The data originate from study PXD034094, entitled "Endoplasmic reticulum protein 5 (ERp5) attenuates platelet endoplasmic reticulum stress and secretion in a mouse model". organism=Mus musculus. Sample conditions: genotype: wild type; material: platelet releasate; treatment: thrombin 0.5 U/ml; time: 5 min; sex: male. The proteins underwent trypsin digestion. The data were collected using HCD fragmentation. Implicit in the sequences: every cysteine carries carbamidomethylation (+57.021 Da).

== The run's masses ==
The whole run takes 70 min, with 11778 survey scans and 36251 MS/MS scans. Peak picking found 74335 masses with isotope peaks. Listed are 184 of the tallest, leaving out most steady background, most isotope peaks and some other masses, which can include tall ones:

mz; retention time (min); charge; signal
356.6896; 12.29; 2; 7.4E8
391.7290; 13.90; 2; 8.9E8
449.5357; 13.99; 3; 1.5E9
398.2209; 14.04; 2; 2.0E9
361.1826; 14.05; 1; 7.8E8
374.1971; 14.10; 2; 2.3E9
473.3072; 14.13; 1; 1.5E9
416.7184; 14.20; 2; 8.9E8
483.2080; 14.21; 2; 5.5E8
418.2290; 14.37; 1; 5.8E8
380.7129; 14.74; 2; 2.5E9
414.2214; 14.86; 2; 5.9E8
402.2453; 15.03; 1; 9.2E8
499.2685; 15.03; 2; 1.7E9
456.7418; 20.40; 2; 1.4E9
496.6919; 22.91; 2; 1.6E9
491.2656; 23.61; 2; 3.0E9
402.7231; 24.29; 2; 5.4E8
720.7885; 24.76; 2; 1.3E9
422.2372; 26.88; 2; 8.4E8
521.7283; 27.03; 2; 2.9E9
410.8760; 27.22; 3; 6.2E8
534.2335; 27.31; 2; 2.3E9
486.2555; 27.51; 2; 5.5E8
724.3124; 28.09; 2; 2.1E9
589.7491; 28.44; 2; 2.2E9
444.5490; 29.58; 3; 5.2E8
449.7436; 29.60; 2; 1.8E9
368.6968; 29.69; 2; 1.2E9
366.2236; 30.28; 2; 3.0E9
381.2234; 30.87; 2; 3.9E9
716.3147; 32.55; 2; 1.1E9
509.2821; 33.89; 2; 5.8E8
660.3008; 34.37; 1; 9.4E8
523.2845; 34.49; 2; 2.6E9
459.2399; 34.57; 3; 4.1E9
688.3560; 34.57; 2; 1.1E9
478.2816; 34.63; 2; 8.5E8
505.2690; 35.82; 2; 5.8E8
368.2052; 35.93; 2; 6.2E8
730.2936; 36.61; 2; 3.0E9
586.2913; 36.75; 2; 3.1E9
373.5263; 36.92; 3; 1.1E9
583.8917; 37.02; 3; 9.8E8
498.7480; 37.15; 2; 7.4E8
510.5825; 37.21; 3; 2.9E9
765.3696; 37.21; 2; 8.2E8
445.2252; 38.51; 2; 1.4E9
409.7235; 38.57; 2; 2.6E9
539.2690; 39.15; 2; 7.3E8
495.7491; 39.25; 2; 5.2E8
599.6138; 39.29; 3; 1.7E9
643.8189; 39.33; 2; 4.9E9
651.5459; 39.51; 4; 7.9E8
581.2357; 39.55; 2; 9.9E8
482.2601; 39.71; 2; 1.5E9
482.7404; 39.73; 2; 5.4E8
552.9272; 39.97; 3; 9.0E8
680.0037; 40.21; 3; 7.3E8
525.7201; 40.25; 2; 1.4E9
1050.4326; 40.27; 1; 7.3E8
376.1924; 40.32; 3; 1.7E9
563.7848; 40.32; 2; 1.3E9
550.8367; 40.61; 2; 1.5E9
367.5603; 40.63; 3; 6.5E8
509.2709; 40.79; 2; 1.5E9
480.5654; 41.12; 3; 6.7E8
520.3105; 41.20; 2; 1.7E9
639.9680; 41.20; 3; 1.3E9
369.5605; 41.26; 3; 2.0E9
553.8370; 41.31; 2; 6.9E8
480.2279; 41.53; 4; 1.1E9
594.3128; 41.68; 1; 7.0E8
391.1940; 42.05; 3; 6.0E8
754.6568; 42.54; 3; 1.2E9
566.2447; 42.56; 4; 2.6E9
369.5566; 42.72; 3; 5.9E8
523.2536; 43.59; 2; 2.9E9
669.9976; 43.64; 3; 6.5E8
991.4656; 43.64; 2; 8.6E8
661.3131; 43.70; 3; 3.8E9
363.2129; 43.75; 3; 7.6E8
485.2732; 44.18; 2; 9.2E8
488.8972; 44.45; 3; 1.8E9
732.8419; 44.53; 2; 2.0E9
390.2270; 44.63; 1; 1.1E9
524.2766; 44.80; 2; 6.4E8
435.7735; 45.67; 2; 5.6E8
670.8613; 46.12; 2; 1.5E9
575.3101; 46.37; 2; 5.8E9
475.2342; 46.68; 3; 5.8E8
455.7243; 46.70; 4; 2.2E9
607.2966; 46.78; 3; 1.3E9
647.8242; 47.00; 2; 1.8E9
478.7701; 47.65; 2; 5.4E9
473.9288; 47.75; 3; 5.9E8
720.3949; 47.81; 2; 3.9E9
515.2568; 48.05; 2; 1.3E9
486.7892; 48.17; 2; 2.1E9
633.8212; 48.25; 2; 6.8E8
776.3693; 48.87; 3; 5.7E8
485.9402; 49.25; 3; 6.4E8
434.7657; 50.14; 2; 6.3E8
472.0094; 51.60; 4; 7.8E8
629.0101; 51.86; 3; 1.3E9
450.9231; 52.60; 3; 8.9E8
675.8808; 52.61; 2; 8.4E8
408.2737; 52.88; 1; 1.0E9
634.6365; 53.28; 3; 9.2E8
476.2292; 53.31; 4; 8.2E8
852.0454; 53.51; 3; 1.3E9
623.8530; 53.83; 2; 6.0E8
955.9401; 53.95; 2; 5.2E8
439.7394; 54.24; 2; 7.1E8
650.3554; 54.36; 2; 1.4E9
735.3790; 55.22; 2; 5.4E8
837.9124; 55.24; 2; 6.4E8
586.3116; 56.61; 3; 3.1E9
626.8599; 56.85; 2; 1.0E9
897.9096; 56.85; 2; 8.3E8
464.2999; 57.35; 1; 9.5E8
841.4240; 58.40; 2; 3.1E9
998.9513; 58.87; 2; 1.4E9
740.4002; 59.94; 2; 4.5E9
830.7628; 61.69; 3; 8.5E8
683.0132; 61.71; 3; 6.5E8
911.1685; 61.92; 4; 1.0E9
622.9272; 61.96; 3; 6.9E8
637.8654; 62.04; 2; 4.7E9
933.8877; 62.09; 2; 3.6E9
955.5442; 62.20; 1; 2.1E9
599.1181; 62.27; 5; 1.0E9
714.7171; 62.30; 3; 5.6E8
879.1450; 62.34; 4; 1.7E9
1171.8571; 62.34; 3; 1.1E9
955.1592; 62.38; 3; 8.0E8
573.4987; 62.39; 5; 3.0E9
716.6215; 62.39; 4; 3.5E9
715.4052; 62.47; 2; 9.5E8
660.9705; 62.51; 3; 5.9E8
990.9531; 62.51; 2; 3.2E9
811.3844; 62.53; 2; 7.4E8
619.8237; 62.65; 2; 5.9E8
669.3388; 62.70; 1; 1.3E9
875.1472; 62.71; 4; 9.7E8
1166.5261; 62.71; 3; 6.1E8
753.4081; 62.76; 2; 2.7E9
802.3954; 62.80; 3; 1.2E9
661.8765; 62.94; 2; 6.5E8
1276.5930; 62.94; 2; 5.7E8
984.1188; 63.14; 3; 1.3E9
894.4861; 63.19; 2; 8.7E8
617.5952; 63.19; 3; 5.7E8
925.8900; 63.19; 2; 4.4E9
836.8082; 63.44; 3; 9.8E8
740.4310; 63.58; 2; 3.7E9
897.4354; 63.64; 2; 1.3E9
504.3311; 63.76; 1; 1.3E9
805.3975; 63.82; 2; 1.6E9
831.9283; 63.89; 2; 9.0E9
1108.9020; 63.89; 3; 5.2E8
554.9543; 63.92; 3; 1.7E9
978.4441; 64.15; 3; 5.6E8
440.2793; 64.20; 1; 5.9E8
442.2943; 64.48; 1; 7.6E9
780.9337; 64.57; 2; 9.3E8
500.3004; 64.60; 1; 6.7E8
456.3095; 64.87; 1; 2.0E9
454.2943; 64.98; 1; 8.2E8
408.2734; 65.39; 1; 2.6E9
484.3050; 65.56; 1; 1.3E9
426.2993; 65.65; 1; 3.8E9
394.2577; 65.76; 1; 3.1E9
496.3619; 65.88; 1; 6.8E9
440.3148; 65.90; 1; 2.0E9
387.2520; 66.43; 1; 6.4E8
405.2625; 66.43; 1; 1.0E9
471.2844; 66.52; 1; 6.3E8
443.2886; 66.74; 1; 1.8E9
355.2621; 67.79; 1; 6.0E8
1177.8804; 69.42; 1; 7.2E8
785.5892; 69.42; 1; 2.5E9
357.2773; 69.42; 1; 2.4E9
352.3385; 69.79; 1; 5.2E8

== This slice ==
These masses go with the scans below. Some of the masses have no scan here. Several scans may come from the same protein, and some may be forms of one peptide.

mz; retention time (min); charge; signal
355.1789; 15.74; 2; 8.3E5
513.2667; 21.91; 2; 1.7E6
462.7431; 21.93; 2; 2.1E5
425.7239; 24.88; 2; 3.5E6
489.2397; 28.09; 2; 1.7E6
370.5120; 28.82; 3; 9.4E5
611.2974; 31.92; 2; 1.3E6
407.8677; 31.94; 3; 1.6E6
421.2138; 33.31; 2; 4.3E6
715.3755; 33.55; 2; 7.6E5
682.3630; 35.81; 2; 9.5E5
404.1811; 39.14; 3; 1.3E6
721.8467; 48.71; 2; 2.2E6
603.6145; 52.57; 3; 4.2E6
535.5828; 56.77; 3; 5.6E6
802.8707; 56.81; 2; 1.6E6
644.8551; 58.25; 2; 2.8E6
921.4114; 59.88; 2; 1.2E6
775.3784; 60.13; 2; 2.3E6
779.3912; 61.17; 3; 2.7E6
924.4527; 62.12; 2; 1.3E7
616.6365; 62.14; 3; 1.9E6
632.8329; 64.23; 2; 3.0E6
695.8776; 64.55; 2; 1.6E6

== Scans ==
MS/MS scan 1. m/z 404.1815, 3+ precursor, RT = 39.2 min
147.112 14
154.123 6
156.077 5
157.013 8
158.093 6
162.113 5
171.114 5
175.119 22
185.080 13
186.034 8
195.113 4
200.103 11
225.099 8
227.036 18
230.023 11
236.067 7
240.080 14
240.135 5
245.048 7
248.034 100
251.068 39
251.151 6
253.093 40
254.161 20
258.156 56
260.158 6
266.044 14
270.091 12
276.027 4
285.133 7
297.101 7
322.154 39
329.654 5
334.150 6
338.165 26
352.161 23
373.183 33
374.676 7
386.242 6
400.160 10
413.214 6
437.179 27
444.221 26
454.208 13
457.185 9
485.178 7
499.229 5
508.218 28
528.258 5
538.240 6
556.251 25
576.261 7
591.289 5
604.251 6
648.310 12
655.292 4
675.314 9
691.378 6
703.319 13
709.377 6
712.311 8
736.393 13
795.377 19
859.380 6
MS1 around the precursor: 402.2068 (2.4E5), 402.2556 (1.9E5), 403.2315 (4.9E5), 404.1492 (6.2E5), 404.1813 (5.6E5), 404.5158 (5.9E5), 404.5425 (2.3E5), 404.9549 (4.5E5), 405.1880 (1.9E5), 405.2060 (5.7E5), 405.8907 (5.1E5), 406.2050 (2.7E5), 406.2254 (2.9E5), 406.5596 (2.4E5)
Proposed sequence: VDHFGFADM(+15.99)R (prob. 99%)
From: Lysosomal Pro-X carboxypeptidase (Prcp, Q7TMR0)
Fragment ions: 175.12 -> y1, 322.15 -> y2, 437.18 -> y3, 508.22 -> y4, 655.29 -> y5, 712.31 -> y6, 859.38 -> y7, 352.16 -> b3, 499.23 -> b4, 556.25 -> b5, 703.32 -> b6, 158.09 -> y1-NH3, 258.16 -> y2-CH4SO, 373.18 -> y3-CH4SO, 444.22 -> y4-CH4SO, 591.29 -> y5-CH4SO, 648.31 -> y6-CH4SO, 795.38 -> y7-CH4SO, 334.15 -> b3-H2O, 538.24 -> b5-H2O, 528.26 -> a5, 400.16 -> int DHF, 457.19 -> int DHFG

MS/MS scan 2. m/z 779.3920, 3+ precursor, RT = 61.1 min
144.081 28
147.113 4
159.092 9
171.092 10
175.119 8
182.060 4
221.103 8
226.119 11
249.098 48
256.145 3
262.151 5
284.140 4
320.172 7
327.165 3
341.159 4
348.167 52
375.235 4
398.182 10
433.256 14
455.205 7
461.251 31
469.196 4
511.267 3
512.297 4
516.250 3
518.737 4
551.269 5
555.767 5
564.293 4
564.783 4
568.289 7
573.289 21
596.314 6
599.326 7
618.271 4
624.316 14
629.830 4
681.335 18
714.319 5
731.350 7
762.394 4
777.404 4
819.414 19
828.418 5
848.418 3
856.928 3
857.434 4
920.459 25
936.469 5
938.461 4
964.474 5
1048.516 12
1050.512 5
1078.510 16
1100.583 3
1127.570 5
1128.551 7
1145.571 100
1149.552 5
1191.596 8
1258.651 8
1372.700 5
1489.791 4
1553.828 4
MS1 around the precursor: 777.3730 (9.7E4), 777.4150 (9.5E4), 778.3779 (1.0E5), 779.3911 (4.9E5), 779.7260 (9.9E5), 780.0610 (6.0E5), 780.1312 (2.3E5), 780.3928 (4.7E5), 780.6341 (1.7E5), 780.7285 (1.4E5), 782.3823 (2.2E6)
Proposed sequence: (-17.03)-QHVIYGPWNLPQTGYSHLSR (prob. 99%)
From: Extracellular matrix protein 1 (Ecm1, Q61508)
Fragment ions: 175.12 -> y1, 262.15 -> y2, 375.24 -> y3, 512.30 -> y4, 599.33 -> y5, 762.39 -> y6, 819.41 -> y7, 920.46 -> y8, 1048.52 -> y9, 1145.57 -> y10, 573.29 -> y10++, 1258.65 -> y11, 629.83 -> y11++, 1372.70 -> y12, 828.42 -> y14++, 856.93 -> y15++, 938.46 -> y16++, 249.10 -> b2, 348.17 -> b3, 461.25 -> b4, 624.32 -> b5, 681.34 -> b6, 964.47 -> b8, 1078.51 -> b9, 1191.60 -> b10, 516.25 -> y9-NH3++, 1127.57 -> y10-H2O, 1128.55 -> y10-NH3, 848.42 -> y15-NH3++, 221.10 -> a2, 320.17 -> a3, 433.26 -> a4, 936.47 -> a8, 1050.51 -> a9, 226.12 -> int PQ, 256.15 -> int PW-CO, 284.14 -> int PW, 327.17 -> int PQT, 341.16 -> int GPW, 398.18 -> int PWN, 455.21 -> int GPWN, 511.27 -> int PWNL, 159.09 -> imm(W), 857.43 -> y15++ 13C

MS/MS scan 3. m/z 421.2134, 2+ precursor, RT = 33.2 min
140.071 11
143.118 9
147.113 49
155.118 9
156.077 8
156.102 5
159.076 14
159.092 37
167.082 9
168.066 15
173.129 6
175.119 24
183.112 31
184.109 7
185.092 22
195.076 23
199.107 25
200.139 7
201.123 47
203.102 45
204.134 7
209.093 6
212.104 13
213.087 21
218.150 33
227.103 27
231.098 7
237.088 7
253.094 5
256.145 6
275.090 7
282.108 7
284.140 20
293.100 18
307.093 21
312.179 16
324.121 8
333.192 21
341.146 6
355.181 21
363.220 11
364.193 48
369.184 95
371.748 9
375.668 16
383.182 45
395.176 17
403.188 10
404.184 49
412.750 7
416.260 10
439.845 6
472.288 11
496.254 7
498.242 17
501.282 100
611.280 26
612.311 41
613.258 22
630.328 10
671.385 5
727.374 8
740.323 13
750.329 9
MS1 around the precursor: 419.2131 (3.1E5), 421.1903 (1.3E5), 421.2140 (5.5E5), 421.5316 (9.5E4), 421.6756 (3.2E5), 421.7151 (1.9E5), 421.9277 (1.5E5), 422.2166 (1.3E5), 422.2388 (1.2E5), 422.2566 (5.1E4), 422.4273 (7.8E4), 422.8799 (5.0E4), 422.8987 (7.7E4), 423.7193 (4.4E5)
Proposed sequence: NPEPWAK (prob. 90%)
From: Inhibitor of carbonic anhydrase (Inhca, Q9DBD0)
Fragment ions: 147.11 -> y1, 218.15 -> y2, 501.28 -> y4, 630.33 -> y5, 727.37 -> y6, 364.19 -> y6++, 212.10 -> b2, 341.15 -> b3, 200.14 -> y2-H2O, 201.12 -> y2-NH3, 612.31 -> y5-H2O, 195.08 -> b2-NH3, 324.12 -> b3-NH3, 184.11 -> a2, 159.09 -> imm(W)

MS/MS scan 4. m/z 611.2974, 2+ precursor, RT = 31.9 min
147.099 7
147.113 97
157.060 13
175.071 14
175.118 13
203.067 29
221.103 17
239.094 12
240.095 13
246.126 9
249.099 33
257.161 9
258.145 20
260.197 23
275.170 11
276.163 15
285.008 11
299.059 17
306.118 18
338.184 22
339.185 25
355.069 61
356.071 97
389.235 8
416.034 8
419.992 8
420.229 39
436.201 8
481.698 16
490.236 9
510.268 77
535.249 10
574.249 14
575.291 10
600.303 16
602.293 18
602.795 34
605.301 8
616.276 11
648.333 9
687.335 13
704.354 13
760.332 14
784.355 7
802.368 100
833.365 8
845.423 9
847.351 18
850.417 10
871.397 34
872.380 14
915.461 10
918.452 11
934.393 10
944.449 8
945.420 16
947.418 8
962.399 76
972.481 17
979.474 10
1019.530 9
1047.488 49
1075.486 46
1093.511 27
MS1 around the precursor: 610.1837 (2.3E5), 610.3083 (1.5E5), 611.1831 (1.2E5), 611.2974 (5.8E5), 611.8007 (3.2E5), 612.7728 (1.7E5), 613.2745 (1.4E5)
Proposed sequence: SDTNRLDCLK (prob. 99%)
From: Extracellular matrix protein 1 (Ecm1, Q61508)
Fragment ions: 147.11 -> y1, 260.20 -> y2, 420.23 -> y3, 535.25 -> y4, 648.33 -> y5, 1019.53 -> y8, 510.27 -> y8++, 203.07 -> b2, 574.25 -> b5, 687.34 -> b6, 802.37 -> b7, 962.40 -> b8, 481.70 -> b8++, 1075.49 -> b9, 784.36 -> b7-H2O, 175.07 -> a2, 1047.49 -> a9, 602.29 -> parent-H2O++, 602.80 -> parent-NH3++

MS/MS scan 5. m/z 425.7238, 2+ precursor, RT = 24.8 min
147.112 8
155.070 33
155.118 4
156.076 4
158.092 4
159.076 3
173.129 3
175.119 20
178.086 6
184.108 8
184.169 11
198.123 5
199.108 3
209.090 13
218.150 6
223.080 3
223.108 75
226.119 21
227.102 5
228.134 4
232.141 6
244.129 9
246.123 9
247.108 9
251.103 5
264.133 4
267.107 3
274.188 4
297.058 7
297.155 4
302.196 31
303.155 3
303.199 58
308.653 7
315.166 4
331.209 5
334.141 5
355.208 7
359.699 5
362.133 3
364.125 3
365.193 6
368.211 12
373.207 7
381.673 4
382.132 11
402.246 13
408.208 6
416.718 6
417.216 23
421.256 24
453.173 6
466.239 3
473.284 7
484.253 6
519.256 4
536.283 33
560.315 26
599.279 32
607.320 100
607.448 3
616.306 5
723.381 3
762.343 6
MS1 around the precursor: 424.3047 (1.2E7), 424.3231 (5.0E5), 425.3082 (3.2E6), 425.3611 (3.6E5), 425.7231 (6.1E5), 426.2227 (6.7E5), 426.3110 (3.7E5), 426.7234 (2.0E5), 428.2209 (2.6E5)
Proposed sequence: DKADFVR (prob. 99%)
From: Inhibitor of carbonic anhydrase (Inhca, Q9DBD0)
Fragment ions: 175.12 -> y1, 274.19 -> y2, 421.26 -> y3, 536.28 -> y4, 607.32 -> y5, 368.21 -> y6++, 244.13 -> b2, 315.17 -> b3, 158.09 -> y1-NH3, 519.26 -> y4-NH3, 359.70 -> y6-NH3++, 226.12 -> b2-H2O, 227.10 -> b2-NH3, 297.16 -> b3-H2O, 416.72 -> parent-H2O++, 417.22 -> parent-NH3++, 334.14 -> int ADF

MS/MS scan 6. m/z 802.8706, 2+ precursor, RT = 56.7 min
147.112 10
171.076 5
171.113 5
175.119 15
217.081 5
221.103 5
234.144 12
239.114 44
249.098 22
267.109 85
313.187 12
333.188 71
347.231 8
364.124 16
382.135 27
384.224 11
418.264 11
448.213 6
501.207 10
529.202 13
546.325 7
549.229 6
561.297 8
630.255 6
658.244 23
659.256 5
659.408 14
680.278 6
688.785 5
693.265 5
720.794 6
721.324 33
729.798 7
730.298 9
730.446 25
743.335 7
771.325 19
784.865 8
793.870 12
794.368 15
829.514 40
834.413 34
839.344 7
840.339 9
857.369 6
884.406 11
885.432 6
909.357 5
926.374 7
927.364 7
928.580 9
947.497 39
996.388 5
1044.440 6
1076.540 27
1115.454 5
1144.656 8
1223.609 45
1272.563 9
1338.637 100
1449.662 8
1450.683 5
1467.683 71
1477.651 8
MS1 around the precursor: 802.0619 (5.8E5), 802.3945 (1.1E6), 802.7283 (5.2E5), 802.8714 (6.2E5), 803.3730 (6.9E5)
Proposed sequence: HEDFELLCLDGTR (prob. 99%)
From: Inhibitor of carbonic anhydrase (Inhca, Q9DBD0)
Fragment ions: 175.12 -> y1, 333.19 -> y3, 448.21 -> y4, 561.30 -> y5, 721.32 -> y6, 834.41 -> y7, 947.50 -> y8, 1076.54 -> y9, 1223.61 -> y10, 1338.64 -> y11, 1467.68 -> y12, 267.11 -> b2, 382.14 -> b3, 529.20 -> b4, 658.24 -> b5, 771.33 -> b6, 884.41 -> b7, 1044.44 -> b8, 1272.56 -> b10, 1449.66 -> y12-H2O, 249.10 -> b2-H2O, 364.12 -> b3-H2O, 239.11 -> a2, 501.21 -> a4, 630.26 -> a5, 743.34 -> a6, 793.87 -> parent-H2O++, 794.37 -> parent-NH3++

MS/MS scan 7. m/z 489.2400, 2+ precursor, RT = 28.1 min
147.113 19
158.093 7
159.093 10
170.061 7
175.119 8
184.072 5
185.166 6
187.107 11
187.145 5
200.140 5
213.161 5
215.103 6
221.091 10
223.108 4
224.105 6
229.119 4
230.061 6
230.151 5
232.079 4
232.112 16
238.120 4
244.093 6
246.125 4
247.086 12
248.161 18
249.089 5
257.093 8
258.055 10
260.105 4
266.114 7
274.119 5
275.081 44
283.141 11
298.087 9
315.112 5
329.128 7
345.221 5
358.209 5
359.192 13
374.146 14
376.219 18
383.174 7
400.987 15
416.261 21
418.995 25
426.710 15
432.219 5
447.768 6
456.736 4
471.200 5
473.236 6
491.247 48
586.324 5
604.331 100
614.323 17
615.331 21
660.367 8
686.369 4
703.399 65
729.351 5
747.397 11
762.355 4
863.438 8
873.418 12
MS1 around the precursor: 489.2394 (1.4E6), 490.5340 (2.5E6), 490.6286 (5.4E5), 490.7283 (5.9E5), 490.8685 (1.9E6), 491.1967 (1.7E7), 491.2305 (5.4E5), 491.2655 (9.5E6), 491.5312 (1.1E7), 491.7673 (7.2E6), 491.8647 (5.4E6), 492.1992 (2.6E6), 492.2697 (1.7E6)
Proposed sequence: NCVLDQTK (prob. 99%)
From: Integrin alpha-IIb (Itga2b, Q9QUM0)
Fragment ions: 147.11 -> y1, 248.16 -> y2, 376.22 -> y3, 491.25 -> y4, 246.13 -> y4++, 604.33 -> y5, 703.40 -> y6, 863.44 -> y7, 432.22 -> y7++, 275.08 -> b2, 374.15 -> b3, 230.15 -> y2-H2O, 358.21 -> y3-H2O, 359.19 -> y3-NH3, 473.24 -> y4-H2O, 586.32 -> y5-H2O, 686.37 -> y6-NH3, 258.06 -> b2-NH3, 247.09 -> a2, 185.17 -> int VL-CO, 213.16 -> int VL, 229.12 -> int LD, 232.11 -> int CV-CO, 244.09 -> int DQ, 260.11 -> int CV

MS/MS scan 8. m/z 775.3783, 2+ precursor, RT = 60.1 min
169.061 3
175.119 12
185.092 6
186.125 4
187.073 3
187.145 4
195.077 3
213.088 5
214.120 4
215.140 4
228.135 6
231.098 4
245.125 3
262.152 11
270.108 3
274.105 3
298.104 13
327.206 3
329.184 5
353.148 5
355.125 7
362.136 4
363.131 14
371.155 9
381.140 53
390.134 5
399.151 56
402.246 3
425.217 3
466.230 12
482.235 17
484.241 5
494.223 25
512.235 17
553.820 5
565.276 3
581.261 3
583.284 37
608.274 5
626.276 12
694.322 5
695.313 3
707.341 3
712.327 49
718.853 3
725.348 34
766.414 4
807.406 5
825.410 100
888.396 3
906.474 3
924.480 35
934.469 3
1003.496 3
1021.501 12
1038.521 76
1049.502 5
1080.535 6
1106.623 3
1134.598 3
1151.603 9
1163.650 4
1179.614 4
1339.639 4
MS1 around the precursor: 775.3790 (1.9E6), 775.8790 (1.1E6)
Proposed sequence: (-17.03)-QGETLNVLETGYSR (prob. 99%)
From: Extracellular matrix protein 1 (Ecm1, Q61508)
Fragment ions: 175.12 -> y1, 262.15 -> y2, 425.22 -> y3, 482.24 -> y4, 583.28 -> y5, 712.33 -> y6, 825.41 -> y7, 924.48 -> y8, 1038.52 -> y9, 1151.60 -> y10, 169.06 -> b2, 298.10 -> b3, 399.15 -> b4, 512.24 -> b5, 626.28 -> b6, 725.35 -> b7, 245.13 -> y2-NH3, 565.28 -> y5-H2O, 694.32 -> y6-H2O, 807.41 -> y7-H2O, 906.47 -> y8-H2O, 1021.50 -> y9-NH3, 381.14 -> b4-H2O, 494.22 -> b5-H2O, 707.34 -> b7-H2O, 270.11 -> a3, 371.16 -> a4, 484.24 -> a5, 186.13 -> int NV-CO, 187.07 -> int GE, 187.15 -> int TL-CO, 213.09 -> int ET-H2O, 214.12 -> int NV, 215.14 -> int TL, 228.14 -> int LN, 231.10 -> int ET, 329.18 -> int TLN

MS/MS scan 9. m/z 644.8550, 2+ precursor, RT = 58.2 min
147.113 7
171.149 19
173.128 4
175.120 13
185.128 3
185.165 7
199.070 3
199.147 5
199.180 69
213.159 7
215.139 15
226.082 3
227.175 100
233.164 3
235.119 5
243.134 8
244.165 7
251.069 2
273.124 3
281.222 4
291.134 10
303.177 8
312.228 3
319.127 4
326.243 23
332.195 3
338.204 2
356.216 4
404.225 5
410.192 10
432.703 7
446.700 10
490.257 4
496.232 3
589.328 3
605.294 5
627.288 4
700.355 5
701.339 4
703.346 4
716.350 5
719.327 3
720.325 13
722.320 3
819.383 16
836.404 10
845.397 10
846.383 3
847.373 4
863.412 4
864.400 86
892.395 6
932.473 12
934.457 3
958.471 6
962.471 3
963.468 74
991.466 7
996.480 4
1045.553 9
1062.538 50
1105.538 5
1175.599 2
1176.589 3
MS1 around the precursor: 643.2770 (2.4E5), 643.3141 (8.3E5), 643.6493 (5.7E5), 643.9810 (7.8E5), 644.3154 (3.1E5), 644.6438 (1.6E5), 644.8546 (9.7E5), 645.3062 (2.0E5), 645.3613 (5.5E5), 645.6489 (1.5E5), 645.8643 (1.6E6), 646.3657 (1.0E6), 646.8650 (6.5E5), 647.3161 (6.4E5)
Proposed sequence: unassigned
Several fragments fit a peptide of similar m/z: LAFIENLCGPR/2 at m/z 645.34, with 175.12 -> y1, 185.13 -> b2, 332.20 -> b3, 716.35 -> y6, 845.40 -> y7, 958.47 -> y8, 1176.59 -> y10

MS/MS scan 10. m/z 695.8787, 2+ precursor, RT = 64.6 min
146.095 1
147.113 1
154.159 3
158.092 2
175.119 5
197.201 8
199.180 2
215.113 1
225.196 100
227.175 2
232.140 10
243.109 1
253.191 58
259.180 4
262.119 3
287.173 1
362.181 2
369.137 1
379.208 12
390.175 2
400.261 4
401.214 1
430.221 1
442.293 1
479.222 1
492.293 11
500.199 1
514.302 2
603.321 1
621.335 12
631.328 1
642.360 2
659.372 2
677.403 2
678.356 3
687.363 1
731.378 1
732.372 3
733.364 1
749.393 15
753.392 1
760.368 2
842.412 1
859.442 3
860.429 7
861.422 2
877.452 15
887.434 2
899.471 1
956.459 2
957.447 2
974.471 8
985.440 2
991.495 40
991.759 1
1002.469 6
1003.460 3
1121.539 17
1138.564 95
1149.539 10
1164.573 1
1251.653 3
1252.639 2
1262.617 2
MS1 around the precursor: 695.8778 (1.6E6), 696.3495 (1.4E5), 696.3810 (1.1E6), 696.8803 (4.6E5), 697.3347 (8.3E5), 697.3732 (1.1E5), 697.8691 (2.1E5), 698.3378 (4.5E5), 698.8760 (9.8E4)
Proposed sequence: (+26.02)-ILFNQQELFGR (prob. 85%)
From: Inhibitor of carbonic anhydrase (Inhca, Q9DBD0)
Fragment ions: 175.12 -> y1, 232.14 -> y2, 379.21 -> y3, 492.29 -> y4, 621.34 -> y5, 749.39 -> y6, 877.45 -> y7, 991.50 -> y8, 1138.56 -> y9, 1251.65 -> y10, 253.19 -> b2, 400.26 -> b3, 514.30 -> b4, 642.36 -> b5, 158.09 -> y1-NH3, 215.11 -> y2-NH3, 362.18 -> y3-NH3, 603.32 -> y5-H2O, 731.38 -> y6-H2O, 732.37 -> y6-NH3, 859.44 -> y7-H2O, 860.43 -> y7-NH3, 430.22 -> y7-H2O++, 974.47 -> y8-NH3, 1121.54 -> y9-NH3, 753.39 -> b6-NH3, 225.20 -> a2, 687.36 -> parent-NH3++, 243.11 -> int NQ, 262.12 -> int FN, 390.18 -> int FNQ

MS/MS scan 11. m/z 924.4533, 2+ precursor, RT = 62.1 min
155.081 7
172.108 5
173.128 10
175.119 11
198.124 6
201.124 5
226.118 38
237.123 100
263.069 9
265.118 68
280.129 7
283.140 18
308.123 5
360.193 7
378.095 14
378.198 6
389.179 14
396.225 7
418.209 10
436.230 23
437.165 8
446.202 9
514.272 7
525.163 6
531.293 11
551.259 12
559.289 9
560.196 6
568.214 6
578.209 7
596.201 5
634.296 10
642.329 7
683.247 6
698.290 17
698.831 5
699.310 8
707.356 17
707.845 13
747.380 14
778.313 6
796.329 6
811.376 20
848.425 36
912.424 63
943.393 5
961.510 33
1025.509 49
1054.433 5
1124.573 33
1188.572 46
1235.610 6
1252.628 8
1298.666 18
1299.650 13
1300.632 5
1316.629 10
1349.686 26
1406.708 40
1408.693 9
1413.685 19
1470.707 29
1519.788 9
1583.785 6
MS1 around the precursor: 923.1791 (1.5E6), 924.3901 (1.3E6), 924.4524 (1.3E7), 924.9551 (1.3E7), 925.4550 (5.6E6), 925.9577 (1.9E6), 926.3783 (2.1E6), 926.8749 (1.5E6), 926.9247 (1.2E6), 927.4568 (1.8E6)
Proposed sequence: TYLGPQYLTLM(+15.99)DNFR (prob. 99%)
From: Inhibitor of carbonic anhydrase (Inhca, Q9DBD0)
Fragment ions: 175.12 -> y1, 436.23 -> y3, 551.26 -> y4, 698.29 -> y5, 811.38 -> y6, 912.42 -> y7, 1025.51 -> y8, 1188.57 -> y9, 1316.63 -> y10, 1413.69 -> y11, 1470.71 -> y12, 1583.79 -> y13, 265.12 -> b2, 378.20 -> b3, 634.30 -> y5-CH4SO, 747.38 -> y6-CH4SO, 848.43 -> y7-CH4SO, 961.51 -> y8-CH4SO, 1124.57 -> y9-CH4SO, 1252.63 -> y10-CH4SO, 1349.69 -> y11-CH4SO, 698.83 -> y11-NH3++, 1406.71 -> y12-CH4SO, 1519.79 -> y13-CH4SO, 360.19 -> b3-H2O, 642.33 -> b6-H2O, 237.12 -> a2, 155.08 -> int GP, 198.12 -> int PQ-CO, 226.12 -> int PQ, 263.07 -> int M(+15.99)D, 283.14 -> int GPQ, 389.18 -> int PQY, 396.23 -> int LGPQ, 446.20 -> int GPQY

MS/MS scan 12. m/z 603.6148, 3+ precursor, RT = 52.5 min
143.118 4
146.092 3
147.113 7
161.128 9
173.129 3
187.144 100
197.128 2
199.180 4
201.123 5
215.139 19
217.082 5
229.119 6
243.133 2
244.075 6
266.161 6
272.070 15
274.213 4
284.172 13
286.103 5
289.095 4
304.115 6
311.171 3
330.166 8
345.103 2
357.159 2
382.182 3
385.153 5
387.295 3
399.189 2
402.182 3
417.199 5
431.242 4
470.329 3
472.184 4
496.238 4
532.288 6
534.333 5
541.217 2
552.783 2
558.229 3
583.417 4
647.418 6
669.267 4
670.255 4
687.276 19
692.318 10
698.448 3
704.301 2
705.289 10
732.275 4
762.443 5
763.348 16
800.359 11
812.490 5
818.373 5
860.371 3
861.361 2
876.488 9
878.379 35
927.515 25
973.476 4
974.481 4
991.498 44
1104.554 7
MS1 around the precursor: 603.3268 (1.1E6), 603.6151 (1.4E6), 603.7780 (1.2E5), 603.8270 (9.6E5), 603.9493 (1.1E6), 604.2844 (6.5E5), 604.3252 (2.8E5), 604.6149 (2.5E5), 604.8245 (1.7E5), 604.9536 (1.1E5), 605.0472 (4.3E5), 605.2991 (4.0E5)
Proposed sequence: QCLSSELLDACTFHK (prob. 99%)
From: Inhibitor of carbonic anhydrase (Inhca, Q9DBD0)
Fragment ions: 147.11 -> y1, 284.17 -> y2, 431.24 -> y3, 532.29 -> y4, 692.32 -> y5, 763.35 -> y6, 382.18 -> y6++, 878.38 -> y7, 496.24 -> y8++, 1104.55 -> y9, 552.78 -> y9++, 289.10 -> b2, 402.18 -> b3, 705.29 -> b6, 818.37 -> b7, 266.16 -> y2-H2O, 860.37 -> y7-H2O, 861.36 -> y7-NH3, 272.07 -> b2-NH3, 385.15 -> b3-NH3, 472.18 -> b4-NH3, 558.23 -> b5-H2O, 687.28 -> b6-H2O, 800.36 -> b7-H2O, 286.10 -> int SSE-H2O, 304.12 -> int SSE, 330.17 -> int SEL, 417.20 -> int LSSE

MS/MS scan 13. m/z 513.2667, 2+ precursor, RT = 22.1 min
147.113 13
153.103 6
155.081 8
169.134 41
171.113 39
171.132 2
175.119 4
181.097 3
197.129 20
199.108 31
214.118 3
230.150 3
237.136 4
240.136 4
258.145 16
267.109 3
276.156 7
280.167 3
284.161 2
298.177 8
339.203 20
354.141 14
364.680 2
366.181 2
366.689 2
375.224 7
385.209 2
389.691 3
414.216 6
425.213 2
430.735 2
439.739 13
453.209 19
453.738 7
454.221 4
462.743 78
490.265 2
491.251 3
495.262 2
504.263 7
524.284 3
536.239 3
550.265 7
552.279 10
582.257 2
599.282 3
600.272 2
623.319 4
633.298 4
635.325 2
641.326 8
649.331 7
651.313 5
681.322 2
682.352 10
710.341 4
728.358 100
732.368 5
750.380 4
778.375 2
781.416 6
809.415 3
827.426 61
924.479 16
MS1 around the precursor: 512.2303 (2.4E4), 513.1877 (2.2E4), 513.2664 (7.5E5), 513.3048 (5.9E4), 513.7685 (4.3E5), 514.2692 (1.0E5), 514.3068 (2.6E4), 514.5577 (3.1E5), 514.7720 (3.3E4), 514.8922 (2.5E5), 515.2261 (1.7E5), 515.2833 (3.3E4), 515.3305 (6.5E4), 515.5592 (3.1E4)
Proposed sequence: TPVSEHLDK (prob. 99%)
From: Alpha-N-acetylgalactosaminide alpha-2,6-sialyltransferase 1 (St6galnac1, Q9QZ39)
Fragment ions: 147.11 -> y1, 375.22 -> y3, 641.33 -> y5, 728.36 -> y6, 364.68 -> y6++, 827.43 -> y7, 414.22 -> y7++, 924.48 -> y8, 462.74 -> y8++, 199.11 -> b2, 298.18 -> b3, 385.21 -> b4, 651.31 -> b6, 495.26 -> y4-NH3, 623.32 -> y5-H2O, 710.34 -> y6-H2O, 809.42 -> y7-H2O, 453.74 -> y8-H2O++, 181.10 -> b2-H2O, 280.17 -> b3-H2O, 633.30 -> b6-H2O, 171.11 -> a2, 504.26 -> parent-H2O++, 169.13 -> int PV-CO, 197.13 -> int PV, 267.11 -> int EH, 284.16 -> int PVS, 354.14 -> int SEH, 366.18 -> int HLD, 453.21 -> int VSEH, 550.27 -> int PVSEH

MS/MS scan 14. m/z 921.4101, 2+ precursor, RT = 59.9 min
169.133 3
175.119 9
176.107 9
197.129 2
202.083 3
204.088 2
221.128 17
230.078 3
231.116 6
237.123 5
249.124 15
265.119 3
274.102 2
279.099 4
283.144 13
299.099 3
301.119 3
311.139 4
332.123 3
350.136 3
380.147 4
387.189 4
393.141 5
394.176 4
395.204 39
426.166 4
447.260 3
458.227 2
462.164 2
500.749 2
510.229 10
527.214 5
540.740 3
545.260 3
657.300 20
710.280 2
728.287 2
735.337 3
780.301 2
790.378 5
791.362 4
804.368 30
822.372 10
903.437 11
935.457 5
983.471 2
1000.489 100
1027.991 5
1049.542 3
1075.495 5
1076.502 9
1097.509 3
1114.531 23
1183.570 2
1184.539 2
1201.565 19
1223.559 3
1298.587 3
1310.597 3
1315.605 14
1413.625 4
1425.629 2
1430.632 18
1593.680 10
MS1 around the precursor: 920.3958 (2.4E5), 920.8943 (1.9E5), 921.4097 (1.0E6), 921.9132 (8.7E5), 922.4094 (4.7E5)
Proposed sequence: FTYDNSNPVFFDGYR (prob. 99%)
From: Integrin alpha-IIb (Itga2b, Q9QUM0)
Fragment ions: 175.12 -> y1, 395.20 -> y3, 510.23 -> y4, 657.30 -> y5, 804.37 -> y6, 903.44 -> y7, 1000.49 -> y8, 500.75 -> y8++, 1114.53 -> y9, 1201.57 -> y10, 1315.61 -> y11, 1430.63 -> y12, 249.12 -> b2, 527.21 -> b4, 728.29 -> b6, 983.47 -> y8-NH3, 1097.51 -> y9-NH3, 1184.54 -> y10-NH3, 1298.59 -> y11-NH3, 231.12 -> b2-H2O, 394.18 -> b3-H2O, 710.28 -> b6-H2O, 221.13 -> a2, 169.13 -> int PV-CO, 197.13 -> int PV, 202.08 -> int NS, 230.08 -> int DN, 237.12 -> int TY-CO, 265.12 -> int TY, 279.10 -> int YD, 380.15 -> int TYD, 393.14 -> int YDN

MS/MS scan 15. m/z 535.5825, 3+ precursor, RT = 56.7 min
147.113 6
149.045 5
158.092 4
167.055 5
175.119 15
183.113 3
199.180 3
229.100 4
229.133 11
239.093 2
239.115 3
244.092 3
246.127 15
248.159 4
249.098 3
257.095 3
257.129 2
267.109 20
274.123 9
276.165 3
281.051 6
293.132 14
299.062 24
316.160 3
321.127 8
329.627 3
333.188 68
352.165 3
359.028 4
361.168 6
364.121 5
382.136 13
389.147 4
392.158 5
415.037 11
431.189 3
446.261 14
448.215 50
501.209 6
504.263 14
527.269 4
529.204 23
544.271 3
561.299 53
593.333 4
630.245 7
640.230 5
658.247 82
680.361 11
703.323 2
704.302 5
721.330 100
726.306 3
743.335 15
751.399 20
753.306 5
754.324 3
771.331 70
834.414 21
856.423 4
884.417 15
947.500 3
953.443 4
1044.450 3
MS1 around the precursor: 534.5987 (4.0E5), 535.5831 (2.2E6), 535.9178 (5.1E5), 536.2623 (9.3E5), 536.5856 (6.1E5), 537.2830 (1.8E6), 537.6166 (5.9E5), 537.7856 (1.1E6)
The same neutral mass as scan 6, at another charge and at about the same time. Shared peaks include that scan's b8, y1, y3, y4, y5, y6, y7 and y8.
Proposed sequence: HEDFELLCLDGTR (prob. 99%)
From: Inhibitor of carbonic anhydrase (Inhca, Q9DBD0)
Fragment ions: 175.12 -> y1, 276.17 -> y2, 333.19 -> y3, 448.22 -> y4, 561.30 -> y5, 721.33 -> y6, 361.17 -> y6++, 834.41 -> y7, 947.50 -> y8, 267.11 -> b2, 382.14 -> b3, 529.20 -> b4, 658.25 -> b5, 329.63 -> b5++, 771.33 -> b6, 884.42 -> b7, 1044.45 -> b8, 158.09 -> y1-NH3, 316.16 -> y3-NH3, 431.19 -> y4-NH3, 544.27 -> y5-NH3, 703.32 -> y6-H2O, 704.30 -> y6-NH3, 352.17 -> y6-H2O++, 249.10 -> b2-H2O, 364.12 -> b3-H2O, 640.23 -> b5-H2O, 239.12 -> a2, 501.21 -> a4, 743.34 -> a6, 856.42 -> a7, 246.13 -> int LC-CO, 274.12 -> int LC, 389.15 -> int CLD

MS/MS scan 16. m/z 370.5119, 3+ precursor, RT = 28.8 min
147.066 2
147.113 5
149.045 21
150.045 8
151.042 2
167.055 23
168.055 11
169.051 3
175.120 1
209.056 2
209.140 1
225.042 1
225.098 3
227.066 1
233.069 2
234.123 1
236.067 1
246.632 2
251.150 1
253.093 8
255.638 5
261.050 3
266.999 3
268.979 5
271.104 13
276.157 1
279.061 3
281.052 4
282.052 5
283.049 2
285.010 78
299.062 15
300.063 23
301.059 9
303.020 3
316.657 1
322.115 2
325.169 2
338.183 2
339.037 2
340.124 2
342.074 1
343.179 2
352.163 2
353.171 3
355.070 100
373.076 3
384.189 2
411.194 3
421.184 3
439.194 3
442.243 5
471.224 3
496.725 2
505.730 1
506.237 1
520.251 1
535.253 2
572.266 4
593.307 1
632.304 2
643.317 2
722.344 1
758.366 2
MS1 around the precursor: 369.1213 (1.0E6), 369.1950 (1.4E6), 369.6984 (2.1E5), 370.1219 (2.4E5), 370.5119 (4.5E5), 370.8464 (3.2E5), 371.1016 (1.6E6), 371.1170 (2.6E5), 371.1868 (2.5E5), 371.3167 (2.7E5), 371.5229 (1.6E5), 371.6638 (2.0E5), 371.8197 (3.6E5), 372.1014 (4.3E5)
Proposed sequence: VDHSVTSLHD (prob. 90%)
From: Extracellular matrix protein 1 (Ecm1, Q61508)
Fragment ions: 271.10 -> y2, 384.19 -> y3, 471.22 -> y4, 572.27 -> y5, 758.37 -> y7, 505.73 -> y9++, 352.16 -> b3, 439.19 -> b4, 253.09 -> y2-H2O, 496.73 -> y9-H2O++, 421.18 -> b4-H2O, 520.25 -> b5-H2O, 506.24 -> y9++ 13C

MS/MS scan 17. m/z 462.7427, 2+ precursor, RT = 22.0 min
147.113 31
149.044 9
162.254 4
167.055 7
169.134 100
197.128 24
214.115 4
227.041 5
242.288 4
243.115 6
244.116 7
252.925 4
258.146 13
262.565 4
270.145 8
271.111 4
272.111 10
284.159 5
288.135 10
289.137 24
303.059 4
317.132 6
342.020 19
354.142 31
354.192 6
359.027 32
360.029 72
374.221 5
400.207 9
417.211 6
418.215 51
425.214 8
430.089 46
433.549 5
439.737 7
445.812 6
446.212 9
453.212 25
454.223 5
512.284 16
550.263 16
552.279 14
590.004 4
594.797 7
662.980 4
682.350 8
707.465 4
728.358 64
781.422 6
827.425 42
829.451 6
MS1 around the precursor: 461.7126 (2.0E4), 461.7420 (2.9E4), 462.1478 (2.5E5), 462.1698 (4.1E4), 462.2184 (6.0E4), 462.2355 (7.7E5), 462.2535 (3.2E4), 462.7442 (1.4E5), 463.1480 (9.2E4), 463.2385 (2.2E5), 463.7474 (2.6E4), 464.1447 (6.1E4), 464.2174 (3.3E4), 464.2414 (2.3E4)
Compared with scan 13, this peptide measures about 101.05 Da lighter. The two peak together, so the shorter may have broken off the longer in the ion source. Shared peaks include scan 13's y1, y6 and y7. Shifted by that mass: that scan's b3 to 197.13 (b2 here), b4 to 284.16 (b3 here), b6 to 550.26 (b5 here).
Proposed sequence: PVSEHLDK (prob. 99%)
From: Alpha-N-acetylgalactosaminide alpha-2,6-sialyltransferase 1 (St6galnac1, Q9QZ39)
Fragment ions: 147.11 -> y1, 512.28 -> y4, 728.36 -> y6, 827.43 -> y7, 197.13 -> b2, 284.16 -> b3, 550.26 -> b5, 169.13 -> a2, 354.14 -> int SEH, 453.21 -> int VSEH

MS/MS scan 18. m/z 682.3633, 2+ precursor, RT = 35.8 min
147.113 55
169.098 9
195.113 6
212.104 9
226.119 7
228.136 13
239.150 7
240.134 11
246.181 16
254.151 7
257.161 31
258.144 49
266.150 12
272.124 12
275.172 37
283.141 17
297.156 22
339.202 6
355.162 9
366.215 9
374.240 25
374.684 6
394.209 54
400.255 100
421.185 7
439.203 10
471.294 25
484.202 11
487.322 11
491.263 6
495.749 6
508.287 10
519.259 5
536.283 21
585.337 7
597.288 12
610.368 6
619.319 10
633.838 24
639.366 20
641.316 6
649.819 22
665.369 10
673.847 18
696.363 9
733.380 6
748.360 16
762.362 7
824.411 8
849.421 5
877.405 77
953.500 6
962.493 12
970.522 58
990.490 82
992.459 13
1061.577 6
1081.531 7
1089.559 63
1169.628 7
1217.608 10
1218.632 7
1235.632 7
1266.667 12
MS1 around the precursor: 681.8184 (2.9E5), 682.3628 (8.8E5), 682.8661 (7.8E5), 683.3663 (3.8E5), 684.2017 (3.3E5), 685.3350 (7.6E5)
Proposed sequence: PPAQPQEEIVQK (prob. 99%)
From: Extracellular matrix protein 1 (Ecm1, Q61508)
Fragment ions: 147.11 -> y1, 275.17 -> y2, 374.24 -> y3, 487.32 -> y4, 970.52 -> y8, 1266.67 -> y11, 633.84 -> y11++, 195.11 -> b2, 266.15 -> b3, 394.21 -> b4, 491.26 -> b5, 619.32 -> b6, 748.36 -> b7, 877.41 -> b8, 990.49 -> b9, 1089.56 -> b10, 1217.61 -> b11, 257.16 -> y2-H2O, 258.14 -> y2-NH3, 953.50 -> y8-NH3, 366.22 -> a4, 962.49 -> a9, 673.85 -> parent-NH3++, 169.10 -> int PA, 226.12 -> int QP, 228.14 -> int VQ, 297.16 -> int PAQ, 355.16 -> int PQE, 484.20 -> int PQEE, 597.29 -> int PQEEI

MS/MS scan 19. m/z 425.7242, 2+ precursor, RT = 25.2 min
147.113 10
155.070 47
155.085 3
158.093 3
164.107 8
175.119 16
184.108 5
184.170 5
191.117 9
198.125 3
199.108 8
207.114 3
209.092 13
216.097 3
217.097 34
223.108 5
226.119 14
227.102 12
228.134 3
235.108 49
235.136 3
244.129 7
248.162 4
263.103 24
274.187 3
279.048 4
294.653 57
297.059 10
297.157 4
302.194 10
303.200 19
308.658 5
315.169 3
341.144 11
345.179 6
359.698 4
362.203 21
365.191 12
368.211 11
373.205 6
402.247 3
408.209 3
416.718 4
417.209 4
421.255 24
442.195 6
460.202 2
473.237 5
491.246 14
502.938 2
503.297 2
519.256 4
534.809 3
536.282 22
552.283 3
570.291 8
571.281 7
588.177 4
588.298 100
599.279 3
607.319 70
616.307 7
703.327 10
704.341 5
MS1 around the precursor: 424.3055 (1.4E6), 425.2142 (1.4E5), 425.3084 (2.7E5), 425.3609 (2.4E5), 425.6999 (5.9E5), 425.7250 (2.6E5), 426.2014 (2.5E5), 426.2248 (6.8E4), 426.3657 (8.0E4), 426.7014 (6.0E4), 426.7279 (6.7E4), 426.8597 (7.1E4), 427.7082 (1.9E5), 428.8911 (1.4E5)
Same precursor as scan 5 and at about the same time. Shared peaks include that scan's b2, b3, y1, y2, y3, y4, y5 and y6++.
Proposed sequence: DKADFVR (prob. 99%)
From: Inhibitor of carbonic anhydrase (Inhca, Q9DBD0)
Fragment ions: 175.12 -> y1, 274.19 -> y2, 421.26 -> y3, 536.28 -> y4, 607.32 -> y5, 368.21 -> y6++, 244.13 -> b2, 315.17 -> b3, 158.09 -> y1-NH3, 519.26 -> y4-NH3, 359.70 -> y6-NH3++, 226.12 -> b2-H2O, 227.10 -> b2-NH3, 297.16 -> b3-H2O, 416.72 -> parent-H2O++, 417.21 -> parent-NH3++

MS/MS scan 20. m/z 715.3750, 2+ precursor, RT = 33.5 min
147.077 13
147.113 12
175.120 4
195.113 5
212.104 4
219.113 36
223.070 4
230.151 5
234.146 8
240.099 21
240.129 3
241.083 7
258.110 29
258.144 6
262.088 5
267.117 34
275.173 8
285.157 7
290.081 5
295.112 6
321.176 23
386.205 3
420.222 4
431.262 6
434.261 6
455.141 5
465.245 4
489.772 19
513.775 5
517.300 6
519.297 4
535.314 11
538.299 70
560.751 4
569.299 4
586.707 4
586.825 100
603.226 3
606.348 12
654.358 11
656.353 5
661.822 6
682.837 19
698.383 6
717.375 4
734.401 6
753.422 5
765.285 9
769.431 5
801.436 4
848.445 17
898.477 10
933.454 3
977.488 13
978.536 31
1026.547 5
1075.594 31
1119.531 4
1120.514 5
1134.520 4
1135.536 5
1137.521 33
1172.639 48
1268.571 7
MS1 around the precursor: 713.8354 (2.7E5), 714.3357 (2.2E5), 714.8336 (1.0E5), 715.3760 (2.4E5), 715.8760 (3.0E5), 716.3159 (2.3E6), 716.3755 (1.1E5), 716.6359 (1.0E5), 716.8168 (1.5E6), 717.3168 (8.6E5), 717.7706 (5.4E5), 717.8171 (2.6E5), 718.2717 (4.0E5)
Proposed sequence: EQPPPQVHIEQK (prob. 99%)
From: Extracellular matrix protein 1 (Ecm1, Q61508)
Fragment ions: 147.11 -> y1, 275.17 -> y2, 517.30 -> y4, 654.36 -> y5, 753.42 -> y6, 978.54 -> y8, 489.77 -> y8++, 1075.59 -> y9, 538.30 -> y9++, 1172.64 -> y10, 586.83 -> y10++, 258.11 -> b2, 1026.55 -> b9, 513.78 -> b9++, 258.14 -> y2-NH3, 386.21 -> y3-H2O, 240.10 -> b2-H2O, 241.08 -> b2-NH3, 569.30 -> b10-H2O++, 195.11 -> int PP, 420.22 -> int QPPP, 519.30 -> int PPPQV, 656.35 -> int PPPQVH
Probably co-isolated: YMCENQATISSK/2 at m/z 716.32, with 234.15 -> y2, 295.11 -> b2, 321.18 -> y3, 434.26 -> y4, 455.14 -> b3, 606.35 -> y6, 734.40 -> y7, 848.45 -> y8, 977.49 -> y9, 1137.52 -> y10, 1268.57 -> y11

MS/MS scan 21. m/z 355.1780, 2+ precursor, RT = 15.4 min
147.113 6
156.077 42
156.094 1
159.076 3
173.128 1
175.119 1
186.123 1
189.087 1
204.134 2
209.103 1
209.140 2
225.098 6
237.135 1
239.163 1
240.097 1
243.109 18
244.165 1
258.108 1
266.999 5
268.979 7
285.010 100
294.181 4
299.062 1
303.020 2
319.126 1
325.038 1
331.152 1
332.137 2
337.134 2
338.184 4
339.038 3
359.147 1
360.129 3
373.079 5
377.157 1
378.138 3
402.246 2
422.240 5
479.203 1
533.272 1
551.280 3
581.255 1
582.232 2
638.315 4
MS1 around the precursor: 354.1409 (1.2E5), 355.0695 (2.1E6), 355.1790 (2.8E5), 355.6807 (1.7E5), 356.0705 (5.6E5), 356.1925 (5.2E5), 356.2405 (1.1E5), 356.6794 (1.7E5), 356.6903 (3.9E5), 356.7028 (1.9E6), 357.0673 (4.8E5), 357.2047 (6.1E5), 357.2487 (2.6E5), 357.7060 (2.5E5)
Proposed sequence: ASEGAFK (prob. 90%)
From: Extracellular matrix protein 1 (Ecm1, Q61508)
Fragment ions: 147.11 -> y1, 294.18 -> y2, 422.24 -> y4, 551.28 -> y5, 638.32 -> y6, 159.08 -> b2, 533.27 -> y5-H2O

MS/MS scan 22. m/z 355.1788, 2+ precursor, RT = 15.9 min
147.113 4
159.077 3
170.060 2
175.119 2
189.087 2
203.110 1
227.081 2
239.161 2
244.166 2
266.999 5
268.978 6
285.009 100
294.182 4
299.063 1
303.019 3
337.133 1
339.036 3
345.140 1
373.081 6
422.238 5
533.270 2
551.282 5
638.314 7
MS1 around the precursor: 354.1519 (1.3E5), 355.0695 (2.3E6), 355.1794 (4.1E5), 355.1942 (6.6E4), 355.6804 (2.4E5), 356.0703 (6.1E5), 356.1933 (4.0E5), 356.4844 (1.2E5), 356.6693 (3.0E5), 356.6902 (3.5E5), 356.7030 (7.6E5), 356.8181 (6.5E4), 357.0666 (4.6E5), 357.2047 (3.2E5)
Same precursor as scan 21. The peaks in common include scan 21's b2, y1, y2, y4, y5 and y6.
Proposed sequence: ASEGAFK (prob. 99%)
From: Extracellular matrix protein 1 (Ecm1, Q61508)
Fragment ions: 147.11 -> y1, 294.18 -> y2, 422.24 -> y4, 551.28 -> y5, 638.31 -> y6, 159.08 -> b2, 345.14 -> b4, 203.11 -> y4-NH3++, 533.27 -> y5-H2O

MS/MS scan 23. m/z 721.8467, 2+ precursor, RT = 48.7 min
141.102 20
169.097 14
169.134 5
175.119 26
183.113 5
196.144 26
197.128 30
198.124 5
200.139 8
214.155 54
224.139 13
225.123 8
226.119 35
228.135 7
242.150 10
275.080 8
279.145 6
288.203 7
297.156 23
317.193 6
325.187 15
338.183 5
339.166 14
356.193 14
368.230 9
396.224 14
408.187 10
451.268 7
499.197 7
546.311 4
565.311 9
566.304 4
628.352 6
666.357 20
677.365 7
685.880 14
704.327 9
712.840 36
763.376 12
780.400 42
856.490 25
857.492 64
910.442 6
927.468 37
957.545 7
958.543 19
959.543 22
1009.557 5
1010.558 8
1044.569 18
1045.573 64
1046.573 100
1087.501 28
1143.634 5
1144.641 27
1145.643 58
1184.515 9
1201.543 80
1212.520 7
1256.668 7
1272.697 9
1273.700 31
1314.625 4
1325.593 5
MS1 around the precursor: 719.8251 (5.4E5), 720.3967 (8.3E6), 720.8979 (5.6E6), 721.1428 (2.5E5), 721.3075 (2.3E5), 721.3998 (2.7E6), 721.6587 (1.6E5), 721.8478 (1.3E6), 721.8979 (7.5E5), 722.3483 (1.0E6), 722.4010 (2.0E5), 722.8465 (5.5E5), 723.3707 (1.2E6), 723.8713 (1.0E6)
Proposed sequence: QINCFNTNYLR (prob. 99%)
From: Extracellular matrix protein 1 (Ecm1, Q61508)
Fragment ions: 175.12 -> y1, 288.20 -> y2, 451.27 -> y3, 565.31 -> y4, 666.36 -> y5, 780.40 -> y6, 927.47 -> y7, 1087.50 -> y8, 1201.54 -> y9, 1314.63 -> y10, 242.15 -> b2, 356.19 -> b3, 763.38 -> y6-NH3, 910.44 -> y7-NH3, 1184.52 -> y9-NH3, 224.14 -> b2-H2O, 225.12 -> b2-NH3, 338.18 -> b3-H2O, 339.17 -> b3-NH3, 499.20 -> b4-NH3, 214.16 -> a2, 712.84 -> parent-H2O++
Probably co-isolated: APQVSTPTLVEAAR/2 at m/z 720.39, with 169.10 -> b2, 297.16 -> b3, 317.19 -> y3, 396.22 -> b4, 856.49 -> y8, 1044.57 -> y10, 1143.63 -> y11

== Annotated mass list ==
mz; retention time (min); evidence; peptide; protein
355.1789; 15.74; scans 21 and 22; ASEGAFK; Ecm1
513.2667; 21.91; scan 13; TPVSEHLDK; St6galnac1
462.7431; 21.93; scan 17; PVSEHLDK; St6galnac1
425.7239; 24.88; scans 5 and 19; DKADFVR; Inhca
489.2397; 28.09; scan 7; NCVLDQTK; Itga2b
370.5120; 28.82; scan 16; VDHSVTSLHD; Ecm1
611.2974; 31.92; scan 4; SDTNRLDCLK; Ecm1
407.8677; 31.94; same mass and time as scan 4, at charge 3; SDTNRLDCLK; Ecm1
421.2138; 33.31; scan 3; NPEPWAK; Inhca
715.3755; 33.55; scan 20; EQPPPQVHIEQK; Ecm1
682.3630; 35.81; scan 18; PPAQPQEEIVQK; Ecm1
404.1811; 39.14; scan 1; VDHFGFADM(+15.99)R; Prcp
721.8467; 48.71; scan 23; QINCFNTNYLR; Ecm1
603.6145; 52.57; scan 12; QCLSSELLDACTFHK; Inhca
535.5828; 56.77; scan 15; HEDFELLCLDGTR; Inhca
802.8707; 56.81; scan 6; HEDFELLCLDGTR; Inhca
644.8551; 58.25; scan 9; no label; -
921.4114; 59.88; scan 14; FTYDNSNPVFFDGYR; Itga2b
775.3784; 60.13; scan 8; (-17.03)-QGETLNVLETGYSR; Ecm1
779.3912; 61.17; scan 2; (-17.03)-QHVIYGPWNLPQTGYSHLSR; Ecm1
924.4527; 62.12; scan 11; TYLGPQYLTLM(+15.99)DNFR; Inhca
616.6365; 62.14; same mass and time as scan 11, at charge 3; TYLGPQYLTLM(+15.99)DNFR; Inhca
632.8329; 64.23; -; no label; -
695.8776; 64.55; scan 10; (+26.02)-ILFNQQELFGR; Inhca

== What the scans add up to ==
- Scans 2, 4, 8, 16, 18, 20, 21, 22 and 23: 8 peptides of Extracellular matrix protein 1 (Ecm1, Q61508). These scans cover residues 20-26, 61-70, 121-132, 136-147, 205-238, 244-253 and 514-524 of its 559 residues.
- Scans 3, 5, 6, 10, 11, 12, 15 and 19: 6 peptides of Inhibitor of carbonic anhydrase (Inhca, Q9DBD0). These scans cover residues 568-574, 578-590, 614-620, 622-632 and 670-699 of its 700 residues.
- Scans 7 and 14: 2 peptides of Integrin alpha-IIb (Itga2b, Q9QUM0). These scans cover residues 251-265 and 502-509 of its 1033 residues.
- Scans 13 and 17: 2 peptides of Alpha-N-acetylgalactosaminide alpha-2,6-sialyltransferase 1 (St6galnac1, Q9QZ39). These scans cover residues 124-132 of its 526 residues.